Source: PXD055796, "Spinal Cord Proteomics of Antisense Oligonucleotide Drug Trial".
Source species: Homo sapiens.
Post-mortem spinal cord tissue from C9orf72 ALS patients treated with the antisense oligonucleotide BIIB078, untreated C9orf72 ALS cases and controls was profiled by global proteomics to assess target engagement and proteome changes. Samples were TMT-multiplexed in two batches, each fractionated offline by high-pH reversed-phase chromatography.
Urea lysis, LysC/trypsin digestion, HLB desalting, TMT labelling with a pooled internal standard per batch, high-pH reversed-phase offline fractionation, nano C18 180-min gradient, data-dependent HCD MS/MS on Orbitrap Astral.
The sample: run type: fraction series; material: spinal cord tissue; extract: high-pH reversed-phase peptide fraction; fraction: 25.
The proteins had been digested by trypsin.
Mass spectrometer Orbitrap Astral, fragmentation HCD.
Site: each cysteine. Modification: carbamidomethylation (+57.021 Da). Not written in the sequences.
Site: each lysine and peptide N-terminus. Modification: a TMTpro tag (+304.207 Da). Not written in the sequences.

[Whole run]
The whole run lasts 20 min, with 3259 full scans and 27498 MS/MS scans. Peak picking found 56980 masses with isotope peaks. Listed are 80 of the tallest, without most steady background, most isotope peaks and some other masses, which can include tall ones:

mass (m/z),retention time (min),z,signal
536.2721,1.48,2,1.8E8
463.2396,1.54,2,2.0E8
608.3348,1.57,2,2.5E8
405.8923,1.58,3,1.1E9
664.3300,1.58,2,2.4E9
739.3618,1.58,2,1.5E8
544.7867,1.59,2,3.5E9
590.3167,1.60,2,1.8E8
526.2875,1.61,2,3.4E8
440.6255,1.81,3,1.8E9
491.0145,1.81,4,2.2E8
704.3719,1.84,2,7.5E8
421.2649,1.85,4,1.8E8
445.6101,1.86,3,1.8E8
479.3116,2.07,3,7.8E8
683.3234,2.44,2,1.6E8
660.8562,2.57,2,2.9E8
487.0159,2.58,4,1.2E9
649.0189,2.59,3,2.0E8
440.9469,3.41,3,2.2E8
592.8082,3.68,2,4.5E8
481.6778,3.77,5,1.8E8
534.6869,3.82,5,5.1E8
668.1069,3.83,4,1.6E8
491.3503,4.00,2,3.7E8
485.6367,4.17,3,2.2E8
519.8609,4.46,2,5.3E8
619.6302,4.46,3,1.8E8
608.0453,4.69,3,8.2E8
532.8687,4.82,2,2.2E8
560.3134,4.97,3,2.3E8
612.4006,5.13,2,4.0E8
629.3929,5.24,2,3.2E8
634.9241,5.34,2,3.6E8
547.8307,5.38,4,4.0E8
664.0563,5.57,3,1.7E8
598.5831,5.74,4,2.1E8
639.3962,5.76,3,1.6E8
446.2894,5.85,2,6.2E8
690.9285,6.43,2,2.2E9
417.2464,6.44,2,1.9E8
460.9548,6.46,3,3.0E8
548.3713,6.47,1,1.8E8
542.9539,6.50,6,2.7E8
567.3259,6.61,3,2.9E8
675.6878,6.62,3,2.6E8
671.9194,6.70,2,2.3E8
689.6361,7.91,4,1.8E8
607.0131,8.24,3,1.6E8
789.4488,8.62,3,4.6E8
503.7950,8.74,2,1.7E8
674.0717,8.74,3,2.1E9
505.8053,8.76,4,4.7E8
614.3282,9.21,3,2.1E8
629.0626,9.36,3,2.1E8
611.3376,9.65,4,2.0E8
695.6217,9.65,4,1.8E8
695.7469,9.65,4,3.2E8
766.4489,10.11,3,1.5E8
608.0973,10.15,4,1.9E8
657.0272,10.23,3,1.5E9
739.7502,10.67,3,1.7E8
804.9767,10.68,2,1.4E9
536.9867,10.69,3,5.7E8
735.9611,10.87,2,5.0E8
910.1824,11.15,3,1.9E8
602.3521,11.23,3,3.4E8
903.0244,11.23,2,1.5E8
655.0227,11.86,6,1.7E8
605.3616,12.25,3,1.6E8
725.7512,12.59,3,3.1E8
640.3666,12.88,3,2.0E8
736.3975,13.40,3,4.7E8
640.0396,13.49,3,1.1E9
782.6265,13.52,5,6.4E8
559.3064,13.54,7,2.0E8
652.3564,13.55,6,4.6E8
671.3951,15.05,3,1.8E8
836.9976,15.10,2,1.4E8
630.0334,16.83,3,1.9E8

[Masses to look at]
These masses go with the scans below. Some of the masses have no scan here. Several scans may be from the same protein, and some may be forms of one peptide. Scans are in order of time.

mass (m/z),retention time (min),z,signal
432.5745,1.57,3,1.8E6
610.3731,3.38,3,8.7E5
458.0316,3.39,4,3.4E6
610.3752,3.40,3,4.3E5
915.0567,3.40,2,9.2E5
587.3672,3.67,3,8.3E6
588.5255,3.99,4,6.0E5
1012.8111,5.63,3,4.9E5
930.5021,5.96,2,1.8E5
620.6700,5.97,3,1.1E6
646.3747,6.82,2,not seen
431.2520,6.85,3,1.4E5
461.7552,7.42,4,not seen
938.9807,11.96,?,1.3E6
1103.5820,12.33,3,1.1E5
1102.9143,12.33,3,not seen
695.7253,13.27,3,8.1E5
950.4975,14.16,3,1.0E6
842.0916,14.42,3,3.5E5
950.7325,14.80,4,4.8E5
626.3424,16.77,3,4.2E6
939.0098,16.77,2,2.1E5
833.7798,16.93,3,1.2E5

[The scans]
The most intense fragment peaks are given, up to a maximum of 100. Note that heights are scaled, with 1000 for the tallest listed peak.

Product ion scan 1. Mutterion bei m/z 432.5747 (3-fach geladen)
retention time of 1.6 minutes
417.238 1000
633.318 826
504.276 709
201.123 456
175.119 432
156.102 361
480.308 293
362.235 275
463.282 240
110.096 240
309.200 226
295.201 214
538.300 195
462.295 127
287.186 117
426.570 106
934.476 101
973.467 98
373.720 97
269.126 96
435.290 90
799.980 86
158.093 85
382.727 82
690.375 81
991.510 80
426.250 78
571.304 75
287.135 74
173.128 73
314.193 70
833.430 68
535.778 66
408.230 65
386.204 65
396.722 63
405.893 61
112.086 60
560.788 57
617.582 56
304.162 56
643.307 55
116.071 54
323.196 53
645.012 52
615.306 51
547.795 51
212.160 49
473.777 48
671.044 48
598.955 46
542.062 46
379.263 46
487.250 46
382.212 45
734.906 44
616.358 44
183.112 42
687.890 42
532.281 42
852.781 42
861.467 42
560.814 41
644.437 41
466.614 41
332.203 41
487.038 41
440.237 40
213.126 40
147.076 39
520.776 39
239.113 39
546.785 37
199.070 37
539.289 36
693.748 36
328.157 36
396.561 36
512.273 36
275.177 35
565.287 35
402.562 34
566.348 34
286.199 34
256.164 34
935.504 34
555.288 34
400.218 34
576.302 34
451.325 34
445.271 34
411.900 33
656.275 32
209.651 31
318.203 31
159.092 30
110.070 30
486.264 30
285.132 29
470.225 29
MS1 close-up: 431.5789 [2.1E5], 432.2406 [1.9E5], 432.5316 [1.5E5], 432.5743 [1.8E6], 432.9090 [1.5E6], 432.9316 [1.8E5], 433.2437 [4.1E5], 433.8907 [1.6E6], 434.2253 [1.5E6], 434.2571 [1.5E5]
Proposed peptide: GTLSEDTIR
Probability correct: 50%
Other contenders: GTISEDTIR (50%)
Peak identities (best match): 112.086 = Imm-R-NH3, 158.093 = y1-NH3, 175.119 = y1, 362.235 = b1, 426.570 = p-H2O+++, 435.290 = a2, 445.271 = b2-H2O, 463.282 = b2, 486.264 = y4-H2O, 487.250 = y4-NH3, 504.276 = y4, 615.306 = y5-H2O, 633.318 = y5, 833.430 = y7, 934.476 = y8

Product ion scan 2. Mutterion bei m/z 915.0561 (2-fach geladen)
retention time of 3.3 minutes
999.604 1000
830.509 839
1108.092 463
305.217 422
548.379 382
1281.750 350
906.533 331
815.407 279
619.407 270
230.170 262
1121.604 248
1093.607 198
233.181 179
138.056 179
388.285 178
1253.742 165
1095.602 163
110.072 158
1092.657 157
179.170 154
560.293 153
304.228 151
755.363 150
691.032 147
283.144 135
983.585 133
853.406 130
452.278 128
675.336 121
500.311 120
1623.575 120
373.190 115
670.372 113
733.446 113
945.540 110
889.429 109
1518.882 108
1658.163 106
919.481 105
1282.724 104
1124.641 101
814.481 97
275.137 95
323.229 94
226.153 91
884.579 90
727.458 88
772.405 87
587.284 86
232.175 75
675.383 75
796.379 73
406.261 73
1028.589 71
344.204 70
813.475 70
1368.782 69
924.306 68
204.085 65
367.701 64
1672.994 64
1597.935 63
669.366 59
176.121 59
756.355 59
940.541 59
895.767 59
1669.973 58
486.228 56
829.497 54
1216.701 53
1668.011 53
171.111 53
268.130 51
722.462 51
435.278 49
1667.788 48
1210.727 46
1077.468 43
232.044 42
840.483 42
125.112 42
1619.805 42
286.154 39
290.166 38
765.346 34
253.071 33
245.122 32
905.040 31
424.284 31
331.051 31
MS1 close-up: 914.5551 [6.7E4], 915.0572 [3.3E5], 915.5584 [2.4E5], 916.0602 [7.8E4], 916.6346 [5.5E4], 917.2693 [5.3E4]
Proposed peptide: FKDPNAPK
Probability correct: 99%
Other contenders: none found
Peak identities: 305.217 = cleaved tag, 424.284 = a1, 452.278 = b1, 548.379 = y2, 619.407 = y3, 733.446 = y4, 813.475 = y5-NH3, 830.509 = y5, 884.579 = b2, 906.533 = p-NH3++, 945.540 = y6, 999.604 = b3, 1210.727 = b5, 1253.742 = a6, 1281.750 = b6

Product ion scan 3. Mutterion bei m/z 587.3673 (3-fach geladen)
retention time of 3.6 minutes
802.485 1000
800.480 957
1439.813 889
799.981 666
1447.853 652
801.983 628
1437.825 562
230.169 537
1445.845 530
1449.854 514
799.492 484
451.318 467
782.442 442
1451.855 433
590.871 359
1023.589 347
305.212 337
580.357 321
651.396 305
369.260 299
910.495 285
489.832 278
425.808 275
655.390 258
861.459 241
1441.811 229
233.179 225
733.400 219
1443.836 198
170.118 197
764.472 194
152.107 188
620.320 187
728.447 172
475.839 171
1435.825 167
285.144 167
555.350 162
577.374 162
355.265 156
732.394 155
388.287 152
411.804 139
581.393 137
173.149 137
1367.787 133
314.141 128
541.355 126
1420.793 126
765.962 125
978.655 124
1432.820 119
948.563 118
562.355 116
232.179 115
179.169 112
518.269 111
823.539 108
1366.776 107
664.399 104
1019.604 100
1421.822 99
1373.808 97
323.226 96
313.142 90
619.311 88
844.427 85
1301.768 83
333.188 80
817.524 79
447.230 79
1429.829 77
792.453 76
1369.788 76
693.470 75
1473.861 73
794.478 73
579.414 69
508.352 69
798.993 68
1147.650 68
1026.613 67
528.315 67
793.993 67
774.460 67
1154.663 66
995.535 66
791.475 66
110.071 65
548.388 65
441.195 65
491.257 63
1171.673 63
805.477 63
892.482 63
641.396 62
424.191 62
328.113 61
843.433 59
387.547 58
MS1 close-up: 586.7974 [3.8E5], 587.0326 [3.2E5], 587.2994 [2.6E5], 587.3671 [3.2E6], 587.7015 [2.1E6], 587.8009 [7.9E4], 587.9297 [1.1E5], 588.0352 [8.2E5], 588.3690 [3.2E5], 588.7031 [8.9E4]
Proposed peptide: KLQMAEK
Probability correct: 99%
Other contenders: none found
Peak identities: 305.212 = cleaved tag, 369.260 = b1++, 425.808 = b2++, 451.318 = y1, 489.832 = b3++, 555.350 = b4++, 562.355 = y2-H2O, 580.357 = y2, 590.871 = b5++, 651.396 = y3, 655.390 = b6++, 782.442 = y4, 892.482 = y5-H2O, 910.495 = y5, 978.655 = b3, 1023.589 = y6

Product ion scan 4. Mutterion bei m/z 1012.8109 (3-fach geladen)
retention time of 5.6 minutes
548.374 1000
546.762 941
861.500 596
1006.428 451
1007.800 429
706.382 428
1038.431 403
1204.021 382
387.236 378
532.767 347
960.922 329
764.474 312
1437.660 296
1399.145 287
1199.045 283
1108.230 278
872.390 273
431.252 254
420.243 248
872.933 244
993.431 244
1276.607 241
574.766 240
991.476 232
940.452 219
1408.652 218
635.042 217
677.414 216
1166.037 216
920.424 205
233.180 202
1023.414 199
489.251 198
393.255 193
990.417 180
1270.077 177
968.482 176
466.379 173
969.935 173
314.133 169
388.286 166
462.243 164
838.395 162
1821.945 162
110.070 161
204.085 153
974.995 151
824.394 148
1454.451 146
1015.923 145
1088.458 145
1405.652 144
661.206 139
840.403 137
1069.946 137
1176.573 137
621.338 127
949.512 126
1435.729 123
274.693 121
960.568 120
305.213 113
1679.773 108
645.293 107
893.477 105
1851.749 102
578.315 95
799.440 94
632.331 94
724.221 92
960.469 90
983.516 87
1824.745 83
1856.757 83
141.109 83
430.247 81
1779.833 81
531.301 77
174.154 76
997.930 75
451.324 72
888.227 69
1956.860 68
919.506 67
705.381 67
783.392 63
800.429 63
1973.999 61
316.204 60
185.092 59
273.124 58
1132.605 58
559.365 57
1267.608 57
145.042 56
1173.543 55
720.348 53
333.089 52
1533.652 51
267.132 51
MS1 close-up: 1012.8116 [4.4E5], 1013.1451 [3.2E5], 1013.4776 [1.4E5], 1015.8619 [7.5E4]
Proposed peptide: DSAQRDDM(ox)IFEDCGDVPSEPK picked at isotope +1
Probability correct: 99%
Other contenders: none found
Peak identities: 274.693 = y2++, 305.213 = cleaved tag, 314.133 = internal PSE, 333.089 = internal DCG, 420.243 = b1, 431.252 = y5++, 451.324 = y1, 489.251 = b6++, 546.762 = b7++, 548.374 = y2, 578.315 = b3, 677.414 = y3, 706.382 = b4, 861.500 = y5, 872.390 = b12++, 960.469 = b6-NH3, 960.568 = y6, 1038.431 = b15++, 1132.605 = y8, 1679.773 = b12-CH4SO, 1779.833 = y13-NH3

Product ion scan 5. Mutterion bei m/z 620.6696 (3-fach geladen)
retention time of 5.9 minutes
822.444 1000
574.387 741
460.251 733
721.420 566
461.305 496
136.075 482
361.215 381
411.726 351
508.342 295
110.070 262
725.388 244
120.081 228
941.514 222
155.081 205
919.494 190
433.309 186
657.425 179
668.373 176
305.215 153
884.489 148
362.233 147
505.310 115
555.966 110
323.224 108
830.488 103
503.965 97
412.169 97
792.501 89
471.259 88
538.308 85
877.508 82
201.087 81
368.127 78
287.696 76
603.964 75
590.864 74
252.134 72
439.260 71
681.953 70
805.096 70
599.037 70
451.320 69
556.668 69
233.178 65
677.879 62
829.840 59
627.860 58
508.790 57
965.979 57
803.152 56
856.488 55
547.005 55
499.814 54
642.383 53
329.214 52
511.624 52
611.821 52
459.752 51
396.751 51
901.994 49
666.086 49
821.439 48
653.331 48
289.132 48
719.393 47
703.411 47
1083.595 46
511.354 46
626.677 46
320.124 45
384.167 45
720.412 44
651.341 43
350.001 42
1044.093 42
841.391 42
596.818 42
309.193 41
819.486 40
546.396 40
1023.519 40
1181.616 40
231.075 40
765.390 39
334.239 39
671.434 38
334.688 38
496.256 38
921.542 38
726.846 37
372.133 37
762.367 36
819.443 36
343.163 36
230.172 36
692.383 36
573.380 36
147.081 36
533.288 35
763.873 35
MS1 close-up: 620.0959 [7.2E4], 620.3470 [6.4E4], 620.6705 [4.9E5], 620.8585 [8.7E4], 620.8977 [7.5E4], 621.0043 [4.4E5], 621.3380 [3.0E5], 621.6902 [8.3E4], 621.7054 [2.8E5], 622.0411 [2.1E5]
Proposed peptide: GVLM(ox)YGPPGCGK
Probability correct: 99%
Other contenders: none found
Peak identities: 136.075 = Imm-Y, 155.081 = internal GP, 252.134 = internal GPP, 305.215 = cleaved tag, 334.239 = a1, 334.688 = y3++, 362.233 = b1, 368.127 = internal M(ox)YG, 372.133 = internal PGCG, 411.726 = y5++, 433.309 = a2, 451.320 = y1, 460.251 = y6++, 461.305 = b2, 508.342 = y2, 546.396 = a3, 574.387 = b3, 651.341 = y3-NH3, 657.425 = b4-CH4SO, 668.373 = y3, 703.411 = b4-H2O, 721.420 = b4, 725.388 = y4, 822.444 = y5, 856.488 = a5, 877.508 = b6-CH4SO, 884.489 = b5, 919.494 = y6, 941.514 = b6

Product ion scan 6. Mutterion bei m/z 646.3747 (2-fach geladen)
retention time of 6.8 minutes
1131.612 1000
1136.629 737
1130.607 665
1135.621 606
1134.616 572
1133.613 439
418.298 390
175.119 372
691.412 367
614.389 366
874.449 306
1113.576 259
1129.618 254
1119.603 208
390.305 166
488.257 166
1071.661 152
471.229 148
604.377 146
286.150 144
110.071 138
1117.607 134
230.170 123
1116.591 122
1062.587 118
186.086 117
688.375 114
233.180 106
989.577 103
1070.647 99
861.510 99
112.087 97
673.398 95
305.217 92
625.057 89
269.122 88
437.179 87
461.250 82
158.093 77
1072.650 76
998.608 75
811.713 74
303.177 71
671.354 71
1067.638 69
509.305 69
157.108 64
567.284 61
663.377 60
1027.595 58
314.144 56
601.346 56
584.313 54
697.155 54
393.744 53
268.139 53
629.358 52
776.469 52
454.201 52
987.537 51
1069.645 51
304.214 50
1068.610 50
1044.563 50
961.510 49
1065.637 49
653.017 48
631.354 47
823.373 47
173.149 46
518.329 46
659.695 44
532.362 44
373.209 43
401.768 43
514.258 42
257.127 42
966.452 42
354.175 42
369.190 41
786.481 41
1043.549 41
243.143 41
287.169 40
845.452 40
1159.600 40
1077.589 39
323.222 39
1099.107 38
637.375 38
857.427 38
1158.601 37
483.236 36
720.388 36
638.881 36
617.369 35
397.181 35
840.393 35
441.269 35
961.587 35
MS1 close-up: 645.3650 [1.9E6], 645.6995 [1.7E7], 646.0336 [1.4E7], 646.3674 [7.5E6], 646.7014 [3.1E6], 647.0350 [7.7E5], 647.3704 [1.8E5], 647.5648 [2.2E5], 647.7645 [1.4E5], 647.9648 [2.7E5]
Proposed peptide: LWSLGQQR
Probability correct: 99%
Other contenders: none found
Peak identities: 112.087 = Imm-R-NH3, 157.108 = y1-H2O, 158.093 = y1-NH3, 175.119 = y1, 286.150 = y2-NH3, 303.177 = y2, 314.144 = internal GQQ, 390.305 = a1, 418.298 = b1, 471.229 = y4-NH3, 488.257 = y4, 584.313 = y5-NH3, 601.346 = y5, 604.377 = b2, 637.375 = p-H2O++, 671.354 = y6-NH3, 673.398 = b3-H2O, 688.375 = y6, 691.412 = b3, 786.481 = b4-H2O, 857.427 = y7-NH3, 861.510 = b5, 874.449 = y7, 989.577 = b6

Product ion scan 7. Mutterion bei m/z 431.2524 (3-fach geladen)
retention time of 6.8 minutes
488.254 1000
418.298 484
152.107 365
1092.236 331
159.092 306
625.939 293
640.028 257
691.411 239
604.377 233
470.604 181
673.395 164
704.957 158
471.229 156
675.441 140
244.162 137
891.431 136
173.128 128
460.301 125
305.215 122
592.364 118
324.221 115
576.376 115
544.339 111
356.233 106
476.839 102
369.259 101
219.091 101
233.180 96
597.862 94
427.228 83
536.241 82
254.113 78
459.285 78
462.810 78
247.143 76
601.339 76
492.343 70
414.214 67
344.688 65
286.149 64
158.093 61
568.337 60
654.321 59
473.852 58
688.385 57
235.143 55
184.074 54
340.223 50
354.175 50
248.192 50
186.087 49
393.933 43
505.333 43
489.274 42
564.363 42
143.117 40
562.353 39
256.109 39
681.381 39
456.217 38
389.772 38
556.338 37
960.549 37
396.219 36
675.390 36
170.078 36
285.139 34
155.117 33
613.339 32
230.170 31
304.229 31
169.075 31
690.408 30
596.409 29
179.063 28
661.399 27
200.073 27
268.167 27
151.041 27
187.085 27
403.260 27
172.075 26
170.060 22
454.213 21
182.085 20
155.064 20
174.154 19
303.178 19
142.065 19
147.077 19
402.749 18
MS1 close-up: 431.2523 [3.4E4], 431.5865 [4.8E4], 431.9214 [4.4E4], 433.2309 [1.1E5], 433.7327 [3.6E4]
The same neutral mass as scan 6, in a different charge state and at about the same time. Recurring here: that scan's b1, b2, b3, y2, y4, y5 and y6.
Proposed peptide: LWSLGQQR
Probability correct: 95%
Other contenders: none found
Peak identities: 158.093 = y1-NH3, 159.092 = Imm-W, 286.149 = y2-NH3, 303.178 = y2, 305.215 = cleaved tag, 344.688 = y6++, 414.214 = y3-NH3, 418.298 = b1, 427.228 = internal LGQQ, 471.229 = y4-NH3, 488.254 = y4, 576.376 = a2, 601.339 = y5, 604.377 = b2, 673.395 = b3-H2O, 688.385 = y6, 691.411 = b3

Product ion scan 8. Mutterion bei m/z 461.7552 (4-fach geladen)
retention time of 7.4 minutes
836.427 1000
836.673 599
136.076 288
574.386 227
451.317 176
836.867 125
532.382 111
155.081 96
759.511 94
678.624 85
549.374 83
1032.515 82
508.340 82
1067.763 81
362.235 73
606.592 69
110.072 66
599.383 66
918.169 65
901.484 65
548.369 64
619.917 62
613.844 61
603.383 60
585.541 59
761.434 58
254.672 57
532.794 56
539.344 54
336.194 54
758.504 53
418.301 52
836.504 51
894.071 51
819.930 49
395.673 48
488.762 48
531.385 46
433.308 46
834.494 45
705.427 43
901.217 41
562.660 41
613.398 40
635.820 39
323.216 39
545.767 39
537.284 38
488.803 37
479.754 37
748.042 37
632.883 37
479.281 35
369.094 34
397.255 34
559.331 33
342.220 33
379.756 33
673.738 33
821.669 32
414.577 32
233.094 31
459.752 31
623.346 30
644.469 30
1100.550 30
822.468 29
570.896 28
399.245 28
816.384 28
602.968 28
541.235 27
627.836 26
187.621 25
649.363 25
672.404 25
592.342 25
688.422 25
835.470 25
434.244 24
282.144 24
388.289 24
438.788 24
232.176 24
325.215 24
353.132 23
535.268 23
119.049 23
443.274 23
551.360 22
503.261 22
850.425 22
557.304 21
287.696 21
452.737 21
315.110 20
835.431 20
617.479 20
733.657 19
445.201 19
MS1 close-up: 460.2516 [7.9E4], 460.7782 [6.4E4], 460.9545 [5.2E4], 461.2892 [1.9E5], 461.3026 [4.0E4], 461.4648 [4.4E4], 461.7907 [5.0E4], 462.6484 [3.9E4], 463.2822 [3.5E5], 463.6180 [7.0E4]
Against scan 5, this peptide measures about 16.00 Da lighter. Shared peaks include scan 5's b1, b3, y1 and y2. Shifted by that mass: that scan's b4 to 705.427.
Proposed peptide: GVLMYGPPGCGK
Probability correct: 98%
Other contenders: none found
Peak identities: 136.076 = Imm-Y, 254.672 = y2++, 362.235 = b1, 433.308 = a2, 451.317 = y1, 488.762 = y7++, 508.340 = y2, 574.386 = b3, 635.820 = y9++, 705.427 = b4

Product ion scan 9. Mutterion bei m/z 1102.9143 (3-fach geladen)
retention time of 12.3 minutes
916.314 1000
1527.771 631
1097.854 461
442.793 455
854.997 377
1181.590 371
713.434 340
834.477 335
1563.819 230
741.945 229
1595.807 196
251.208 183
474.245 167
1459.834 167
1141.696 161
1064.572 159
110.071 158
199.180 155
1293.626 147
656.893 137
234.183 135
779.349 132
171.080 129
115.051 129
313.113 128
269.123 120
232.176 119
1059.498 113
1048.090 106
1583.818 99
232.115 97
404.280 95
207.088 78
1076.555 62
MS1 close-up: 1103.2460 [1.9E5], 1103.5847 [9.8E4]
Proposed peptide: FKLEWLGNCSGLNDETYGYK
Probability correct: 90%
Other contenders: none found
Peak identities: 442.793 = b2++, 656.893 = b5++, 713.434 = b6++, 741.945 = b7++, 834.477 = y4, 1064.572 = y6, 1293.626 = y8

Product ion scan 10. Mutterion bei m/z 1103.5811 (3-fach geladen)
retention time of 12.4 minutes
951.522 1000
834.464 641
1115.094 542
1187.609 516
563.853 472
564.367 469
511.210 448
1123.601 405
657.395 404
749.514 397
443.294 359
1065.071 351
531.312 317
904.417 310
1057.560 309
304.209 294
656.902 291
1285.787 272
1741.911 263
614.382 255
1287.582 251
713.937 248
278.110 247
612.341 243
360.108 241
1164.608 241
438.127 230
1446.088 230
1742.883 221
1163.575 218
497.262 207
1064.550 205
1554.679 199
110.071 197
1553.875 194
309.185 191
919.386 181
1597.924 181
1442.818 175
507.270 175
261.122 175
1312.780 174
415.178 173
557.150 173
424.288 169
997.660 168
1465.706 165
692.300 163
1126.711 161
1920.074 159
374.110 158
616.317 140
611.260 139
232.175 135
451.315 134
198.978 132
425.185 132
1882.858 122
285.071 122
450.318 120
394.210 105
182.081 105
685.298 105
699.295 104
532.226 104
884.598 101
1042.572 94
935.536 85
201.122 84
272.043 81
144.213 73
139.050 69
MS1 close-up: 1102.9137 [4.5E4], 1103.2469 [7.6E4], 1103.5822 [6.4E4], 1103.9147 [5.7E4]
Proposed peptide: FKLEWLGNCSGLNDETYGYK picked at isotope +2
Probability correct: 85%
Other contenders: none found
Peak identities: 424.288 = a1, 451.315 = y1, 563.853 = b4++, 614.382 = y2, 656.902 = b5++, 834.464 = y4, 884.598 = b2, 904.417 = y13-NH3++, 997.660 = b3, 1064.550 = y6, 1126.711 = b4, 1312.780 = b5

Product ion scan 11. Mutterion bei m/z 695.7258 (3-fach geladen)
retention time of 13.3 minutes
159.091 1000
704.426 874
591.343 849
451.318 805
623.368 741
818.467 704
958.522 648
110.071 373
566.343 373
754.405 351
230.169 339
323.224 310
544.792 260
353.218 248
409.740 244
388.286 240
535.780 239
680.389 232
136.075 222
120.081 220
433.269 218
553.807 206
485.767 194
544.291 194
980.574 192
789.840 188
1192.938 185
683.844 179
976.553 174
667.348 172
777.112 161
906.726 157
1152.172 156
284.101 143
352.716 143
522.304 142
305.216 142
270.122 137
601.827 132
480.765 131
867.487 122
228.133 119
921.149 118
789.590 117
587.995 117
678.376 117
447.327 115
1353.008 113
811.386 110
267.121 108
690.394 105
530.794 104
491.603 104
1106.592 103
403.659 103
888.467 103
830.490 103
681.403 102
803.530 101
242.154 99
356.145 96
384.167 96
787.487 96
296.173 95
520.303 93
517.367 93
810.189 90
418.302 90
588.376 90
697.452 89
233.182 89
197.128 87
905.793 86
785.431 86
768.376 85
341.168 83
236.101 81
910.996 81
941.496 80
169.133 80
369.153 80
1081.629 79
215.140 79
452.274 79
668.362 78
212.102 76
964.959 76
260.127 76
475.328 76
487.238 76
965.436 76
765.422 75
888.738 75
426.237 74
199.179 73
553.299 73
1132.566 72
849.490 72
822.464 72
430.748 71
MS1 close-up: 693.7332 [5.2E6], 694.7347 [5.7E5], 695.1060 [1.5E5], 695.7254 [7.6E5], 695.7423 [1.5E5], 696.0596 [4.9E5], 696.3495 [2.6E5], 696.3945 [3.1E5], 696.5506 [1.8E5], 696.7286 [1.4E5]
Proposed peptide: GASAINWTLIMGDK
Probability correct: 99%
Other contenders: none found
Peak identities: 159.091 = Imm-W, 305.216 = cleaved tag, 433.269 = b2, 451.318 = y1, 520.303 = b3, 566.343 = y2, 591.343 = b4, 623.368 = y3, 704.426 = b5, 754.405 = y4, 818.467 = b6, 849.490 = y5-H2O, 867.487 = y5, 980.574 = y6, 1081.629 = y7

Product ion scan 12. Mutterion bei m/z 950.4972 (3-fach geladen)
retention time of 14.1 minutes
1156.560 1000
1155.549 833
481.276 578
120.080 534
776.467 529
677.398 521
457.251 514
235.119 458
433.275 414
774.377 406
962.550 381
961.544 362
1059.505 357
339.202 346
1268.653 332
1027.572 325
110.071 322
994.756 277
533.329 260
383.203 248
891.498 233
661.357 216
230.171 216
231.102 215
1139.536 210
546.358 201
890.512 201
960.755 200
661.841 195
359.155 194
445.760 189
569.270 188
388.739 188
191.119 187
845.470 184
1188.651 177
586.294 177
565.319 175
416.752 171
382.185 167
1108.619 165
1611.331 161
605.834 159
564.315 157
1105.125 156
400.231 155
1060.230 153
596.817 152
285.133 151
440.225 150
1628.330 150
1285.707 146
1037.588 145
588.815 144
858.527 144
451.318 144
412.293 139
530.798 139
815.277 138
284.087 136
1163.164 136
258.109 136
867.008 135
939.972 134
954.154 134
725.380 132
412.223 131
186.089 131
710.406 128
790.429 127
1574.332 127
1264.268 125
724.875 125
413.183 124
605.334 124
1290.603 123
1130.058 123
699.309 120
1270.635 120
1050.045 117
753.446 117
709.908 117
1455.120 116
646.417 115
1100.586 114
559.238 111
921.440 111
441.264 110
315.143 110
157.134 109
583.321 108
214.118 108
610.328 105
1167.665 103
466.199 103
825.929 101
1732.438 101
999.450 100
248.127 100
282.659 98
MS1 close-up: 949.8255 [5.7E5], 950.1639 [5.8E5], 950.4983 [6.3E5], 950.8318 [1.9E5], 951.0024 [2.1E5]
Proposed peptide: QMLVNAFTEQILPHFSTEGPQR picked at isotope +2
Probability correct: 99%
Other contenders: none found
Peak identities: 110.071 = Imm-H, 120.080 = Imm-F, 285.133 = y5-NH3++, 359.155 = internal TEQ, 382.185 = internal PHF, 383.203 = y3-NH3, 400.231 = y3, 433.275 = b1, 440.225 = y4-NH3, 457.251 = y4, 564.315 = b2, 565.319 = b2 13C, 569.270 = y5-NH3, 586.294 = y5, 677.398 = b3, 699.309 = internal PHFSTE, 774.377 = y7, 776.467 = b4, 890.512 = b5, 921.440 = y8, 961.544 = b6, 962.550 = b6 13C, 1108.619 = b7, 1155.549 = y10, 1156.560 = y10 13C, 1268.653 = y11

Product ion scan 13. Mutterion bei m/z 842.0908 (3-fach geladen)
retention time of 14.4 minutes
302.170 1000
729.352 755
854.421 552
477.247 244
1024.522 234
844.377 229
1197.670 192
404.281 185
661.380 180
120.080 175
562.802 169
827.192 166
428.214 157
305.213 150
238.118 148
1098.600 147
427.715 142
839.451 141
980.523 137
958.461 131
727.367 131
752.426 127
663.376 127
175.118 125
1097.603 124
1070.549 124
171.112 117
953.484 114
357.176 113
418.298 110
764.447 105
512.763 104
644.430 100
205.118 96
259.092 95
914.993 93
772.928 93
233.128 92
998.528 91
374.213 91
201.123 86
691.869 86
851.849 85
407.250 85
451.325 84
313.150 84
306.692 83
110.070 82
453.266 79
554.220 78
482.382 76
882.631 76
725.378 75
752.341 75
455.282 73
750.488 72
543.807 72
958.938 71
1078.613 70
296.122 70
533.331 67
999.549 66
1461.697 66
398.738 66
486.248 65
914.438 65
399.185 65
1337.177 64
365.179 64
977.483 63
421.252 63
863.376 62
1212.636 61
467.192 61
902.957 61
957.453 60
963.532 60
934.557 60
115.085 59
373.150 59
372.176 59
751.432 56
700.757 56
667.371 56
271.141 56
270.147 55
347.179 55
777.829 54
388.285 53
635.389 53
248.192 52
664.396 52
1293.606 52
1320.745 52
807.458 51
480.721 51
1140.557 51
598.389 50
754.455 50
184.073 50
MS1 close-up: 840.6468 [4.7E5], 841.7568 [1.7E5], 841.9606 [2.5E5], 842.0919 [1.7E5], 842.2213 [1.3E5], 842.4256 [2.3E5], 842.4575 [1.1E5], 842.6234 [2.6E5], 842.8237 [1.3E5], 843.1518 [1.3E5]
Proposed peptide: AYADEVAVAEELLDPEEAQR picked at isotope +2
Probability correct: 99%
Other contenders: none found
Peak identities: 175.118 = y1, 305.213 = cleaved tag, 365.179 = y6++, 372.176 = internal EEL, 374.213 = y3, 725.378 = b4, 729.352 = y6, 844.377 = y7, 854.421 = b5, 953.484 = b6, 957.453 = y8, 958.461 = y8 13C, 1024.522 = b7, 1070.549 = y9

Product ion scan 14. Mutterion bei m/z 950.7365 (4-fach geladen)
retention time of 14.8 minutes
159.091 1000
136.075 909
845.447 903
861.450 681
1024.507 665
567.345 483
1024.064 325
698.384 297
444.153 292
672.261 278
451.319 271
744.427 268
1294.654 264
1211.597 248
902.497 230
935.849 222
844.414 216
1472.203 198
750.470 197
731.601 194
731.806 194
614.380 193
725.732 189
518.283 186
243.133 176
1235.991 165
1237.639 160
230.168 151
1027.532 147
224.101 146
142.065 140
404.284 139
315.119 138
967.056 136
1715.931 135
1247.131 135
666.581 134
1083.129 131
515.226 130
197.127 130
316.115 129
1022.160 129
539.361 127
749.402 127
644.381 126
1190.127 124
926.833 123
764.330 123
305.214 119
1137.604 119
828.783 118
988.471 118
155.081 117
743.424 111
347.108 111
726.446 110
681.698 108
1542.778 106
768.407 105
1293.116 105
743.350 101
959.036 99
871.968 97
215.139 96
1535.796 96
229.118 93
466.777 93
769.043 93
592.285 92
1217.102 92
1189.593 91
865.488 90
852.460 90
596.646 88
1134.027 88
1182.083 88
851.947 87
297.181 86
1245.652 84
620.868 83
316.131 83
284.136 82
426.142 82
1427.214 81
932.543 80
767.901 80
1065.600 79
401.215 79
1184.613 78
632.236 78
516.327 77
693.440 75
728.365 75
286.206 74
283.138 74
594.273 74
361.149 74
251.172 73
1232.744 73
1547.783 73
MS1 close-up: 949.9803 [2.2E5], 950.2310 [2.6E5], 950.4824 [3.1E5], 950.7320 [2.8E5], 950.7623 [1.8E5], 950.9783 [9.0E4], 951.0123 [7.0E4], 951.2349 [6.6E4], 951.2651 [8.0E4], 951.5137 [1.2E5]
Proposed peptide: VYMYYWPGCEVEILGVRPTYCLEYK picked at isotope +3
Probability correct: 90%
Other contenders: none found
Peak identities: 136.075 = Imm-Y, 159.091 = Imm-W, 305.214 = cleaved tag, 404.284 = b1, 444.153 = internal PGCE, 451.319 = y1, 567.345 = b2, 614.380 = y2, 672.261 = internal PGCEVE, 698.384 = b3, 743.424 = y3, 744.427 = y3 13C, 764.330 = internal PTYCLE, 845.447 = y11++, 861.450 = b4, 1024.507 = b5, 1245.652 = y18++

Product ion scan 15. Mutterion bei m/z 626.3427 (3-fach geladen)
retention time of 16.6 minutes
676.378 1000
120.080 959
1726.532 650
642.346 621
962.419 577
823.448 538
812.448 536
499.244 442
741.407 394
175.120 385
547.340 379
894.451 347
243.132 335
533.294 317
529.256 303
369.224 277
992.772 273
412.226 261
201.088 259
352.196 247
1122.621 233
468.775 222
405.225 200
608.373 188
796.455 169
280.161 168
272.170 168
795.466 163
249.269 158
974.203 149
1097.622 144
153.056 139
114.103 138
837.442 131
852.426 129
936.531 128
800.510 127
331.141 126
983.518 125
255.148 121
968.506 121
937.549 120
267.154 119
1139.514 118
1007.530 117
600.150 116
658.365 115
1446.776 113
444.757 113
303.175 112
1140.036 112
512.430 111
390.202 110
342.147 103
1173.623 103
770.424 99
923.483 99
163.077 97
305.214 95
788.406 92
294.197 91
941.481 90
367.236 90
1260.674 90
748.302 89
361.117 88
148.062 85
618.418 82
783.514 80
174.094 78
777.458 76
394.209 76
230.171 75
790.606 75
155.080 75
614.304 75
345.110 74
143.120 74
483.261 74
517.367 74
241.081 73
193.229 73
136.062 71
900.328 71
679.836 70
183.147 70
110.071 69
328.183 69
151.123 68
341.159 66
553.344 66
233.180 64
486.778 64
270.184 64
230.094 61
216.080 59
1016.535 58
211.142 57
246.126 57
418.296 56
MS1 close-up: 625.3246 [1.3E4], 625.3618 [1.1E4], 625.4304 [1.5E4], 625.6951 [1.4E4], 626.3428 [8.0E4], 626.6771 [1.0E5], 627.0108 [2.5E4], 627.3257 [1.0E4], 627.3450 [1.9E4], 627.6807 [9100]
Proposed peptide: IEEFLEAVLCPPR
Probability correct: 99%
Other contenders: none found
Peak identities: 120.080 = Imm-F, 175.120 = y1, 255.148 = y2-NH3, 272.170 = y2, 305.214 = cleaved tag, 352.196 = y3-NH3, 369.224 = y3, 390.202 = internal EFL, 418.296 = b1, 529.256 = y4, 547.340 = b2, 642.346 = y5, 658.365 = b3-H2O, 676.378 = b3, 741.407 = y6, 812.448 = y7, 823.448 = b4, 923.483 = y8-H2O, 936.531 = b5, 941.481 = y8

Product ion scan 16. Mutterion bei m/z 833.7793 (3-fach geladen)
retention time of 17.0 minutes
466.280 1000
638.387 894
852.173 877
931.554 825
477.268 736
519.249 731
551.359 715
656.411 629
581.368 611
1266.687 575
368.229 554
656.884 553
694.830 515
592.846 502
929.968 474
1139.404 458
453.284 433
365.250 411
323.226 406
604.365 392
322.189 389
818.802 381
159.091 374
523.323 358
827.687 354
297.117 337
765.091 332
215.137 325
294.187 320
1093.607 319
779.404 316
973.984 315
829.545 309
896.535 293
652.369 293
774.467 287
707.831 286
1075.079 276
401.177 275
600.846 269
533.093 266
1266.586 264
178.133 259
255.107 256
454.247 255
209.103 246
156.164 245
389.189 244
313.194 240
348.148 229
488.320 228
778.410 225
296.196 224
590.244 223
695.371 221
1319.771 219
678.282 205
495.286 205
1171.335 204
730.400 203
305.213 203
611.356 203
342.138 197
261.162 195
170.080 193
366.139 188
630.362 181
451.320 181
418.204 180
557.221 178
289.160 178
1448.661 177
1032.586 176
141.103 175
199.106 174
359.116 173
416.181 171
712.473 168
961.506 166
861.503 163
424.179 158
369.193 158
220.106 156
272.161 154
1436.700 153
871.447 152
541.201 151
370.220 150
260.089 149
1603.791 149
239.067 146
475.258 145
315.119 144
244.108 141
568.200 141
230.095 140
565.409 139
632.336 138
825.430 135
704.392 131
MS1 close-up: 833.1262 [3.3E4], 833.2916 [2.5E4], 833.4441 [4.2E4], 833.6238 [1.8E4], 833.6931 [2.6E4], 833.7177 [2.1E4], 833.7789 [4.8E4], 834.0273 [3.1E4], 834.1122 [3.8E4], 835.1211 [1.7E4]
Proposed peptide: FVSPLTLVADEGWFITENR picked at isotope +1
Probability correct: 99%
Other contenders: none found
Peak identities: 159.091 = Imm-W, 289.160 = y2, 305.213 = cleaved tag, 401.177 = y3-NH3, 418.204 = y3, 519.249 = y4, 551.359 = b2, 632.336 = y5, 638.387 = b3, 779.404 = y6, 931.554 = b6-H2O, 1266.586 = y10, 1436.700 = y12

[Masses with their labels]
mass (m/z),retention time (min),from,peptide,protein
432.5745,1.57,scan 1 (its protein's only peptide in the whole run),GTLSEDTIR (I or L uncertain),ULK2 (or a close relative) (rests on one peptide)
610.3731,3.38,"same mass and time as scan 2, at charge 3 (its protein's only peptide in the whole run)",FKDPNAPK,SP100 (or a close relative) (rests on one peptide)
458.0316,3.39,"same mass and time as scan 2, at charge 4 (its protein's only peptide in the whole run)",FKDPNAPK,SP100 (or a close relative) (rests on one peptide)
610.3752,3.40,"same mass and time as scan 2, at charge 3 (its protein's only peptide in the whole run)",FKDPNAPK,SP100 (or a close relative) (rests on one peptide)
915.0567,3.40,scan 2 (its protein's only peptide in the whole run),FKDPNAPK,SP100 (or a close relative) (rests on one peptide)
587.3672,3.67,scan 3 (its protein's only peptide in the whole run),KLQMAEK,TP53I3 (rests on one peptide)
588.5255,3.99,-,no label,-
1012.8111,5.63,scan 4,DSAQRDDM(ox)IFEDCGDVPSEPK picked at isotope +1,ATP1B1
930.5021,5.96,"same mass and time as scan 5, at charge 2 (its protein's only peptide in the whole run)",GVLM(ox)YGPPGCGK,PSMC4 (rests on one peptide)
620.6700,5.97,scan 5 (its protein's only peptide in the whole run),GVLM(ox)YGPPGCGK,PSMC4 (rests on one peptide)
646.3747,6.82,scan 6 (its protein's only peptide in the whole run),LWSLGQQR,WDR48 (rests on one peptide)
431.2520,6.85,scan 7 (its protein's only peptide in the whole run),LWSLGQQR,WDR48 (rests on one peptide)
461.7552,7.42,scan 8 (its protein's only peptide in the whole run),GVLMYGPPGCGK,PSMC4 (rests on one peptide)
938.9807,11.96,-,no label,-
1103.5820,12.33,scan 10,FKLEWLGNCSGLNDETYGYK picked at isotope +2,ATP1B1
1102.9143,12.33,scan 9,FKLEWLGNCSGLNDETYGYK,ATP1B1
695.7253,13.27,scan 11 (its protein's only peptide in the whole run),GASAINWTLIMGDK,ALDH1L2 (rests on one peptide)
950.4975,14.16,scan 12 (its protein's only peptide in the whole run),QMLVNAFTEQILPHFSTEGPQR picked at isotope +2,TP53I3 (rests on one peptide)
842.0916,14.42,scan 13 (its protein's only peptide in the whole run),AYADEVAVAEELLDPEEAQR picked at isotope +2,PLXND1 (rests on one peptide)
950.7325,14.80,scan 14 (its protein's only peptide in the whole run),VYMYYWPGCEVEILGVRPTYCLEYK picked at isotope +3,ENPP6 (rests on one peptide)
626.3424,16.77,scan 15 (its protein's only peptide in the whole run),IEEFLEAVLCPPR,CLIC1 (rests on one peptide)
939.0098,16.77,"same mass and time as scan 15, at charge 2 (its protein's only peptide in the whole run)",IEEFLEAVLCPPR,CLIC1 (rests on one peptide)
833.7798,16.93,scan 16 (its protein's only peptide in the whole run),FVSPLTLVADEGWFITENR picked at isotope +1,ENPP6 (rests on one peptide)

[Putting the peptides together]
- Scans 3 and 12: 2 peptides of Quinone oxidoreductase PIG3 (TP53I3, Q53FA7). These scans cover residues 177-183 and 275-296 of its 332 residues.
- Scans 4, 9 and 10: 2 peptides of Sodium/potassium-transporting ATPase subunit beta-1 (ATP1B1, P05026). These scans cover residues 114-134 and 151-170 of its 303 residues.
- Scans 14 and 16: 2 peptides of Glycerophosphocholine cholinephosphodiesterase ENPP6 (ENPP6, Q6UWR7). These scans cover residues 134-158 and 315-333 of its 440 residues.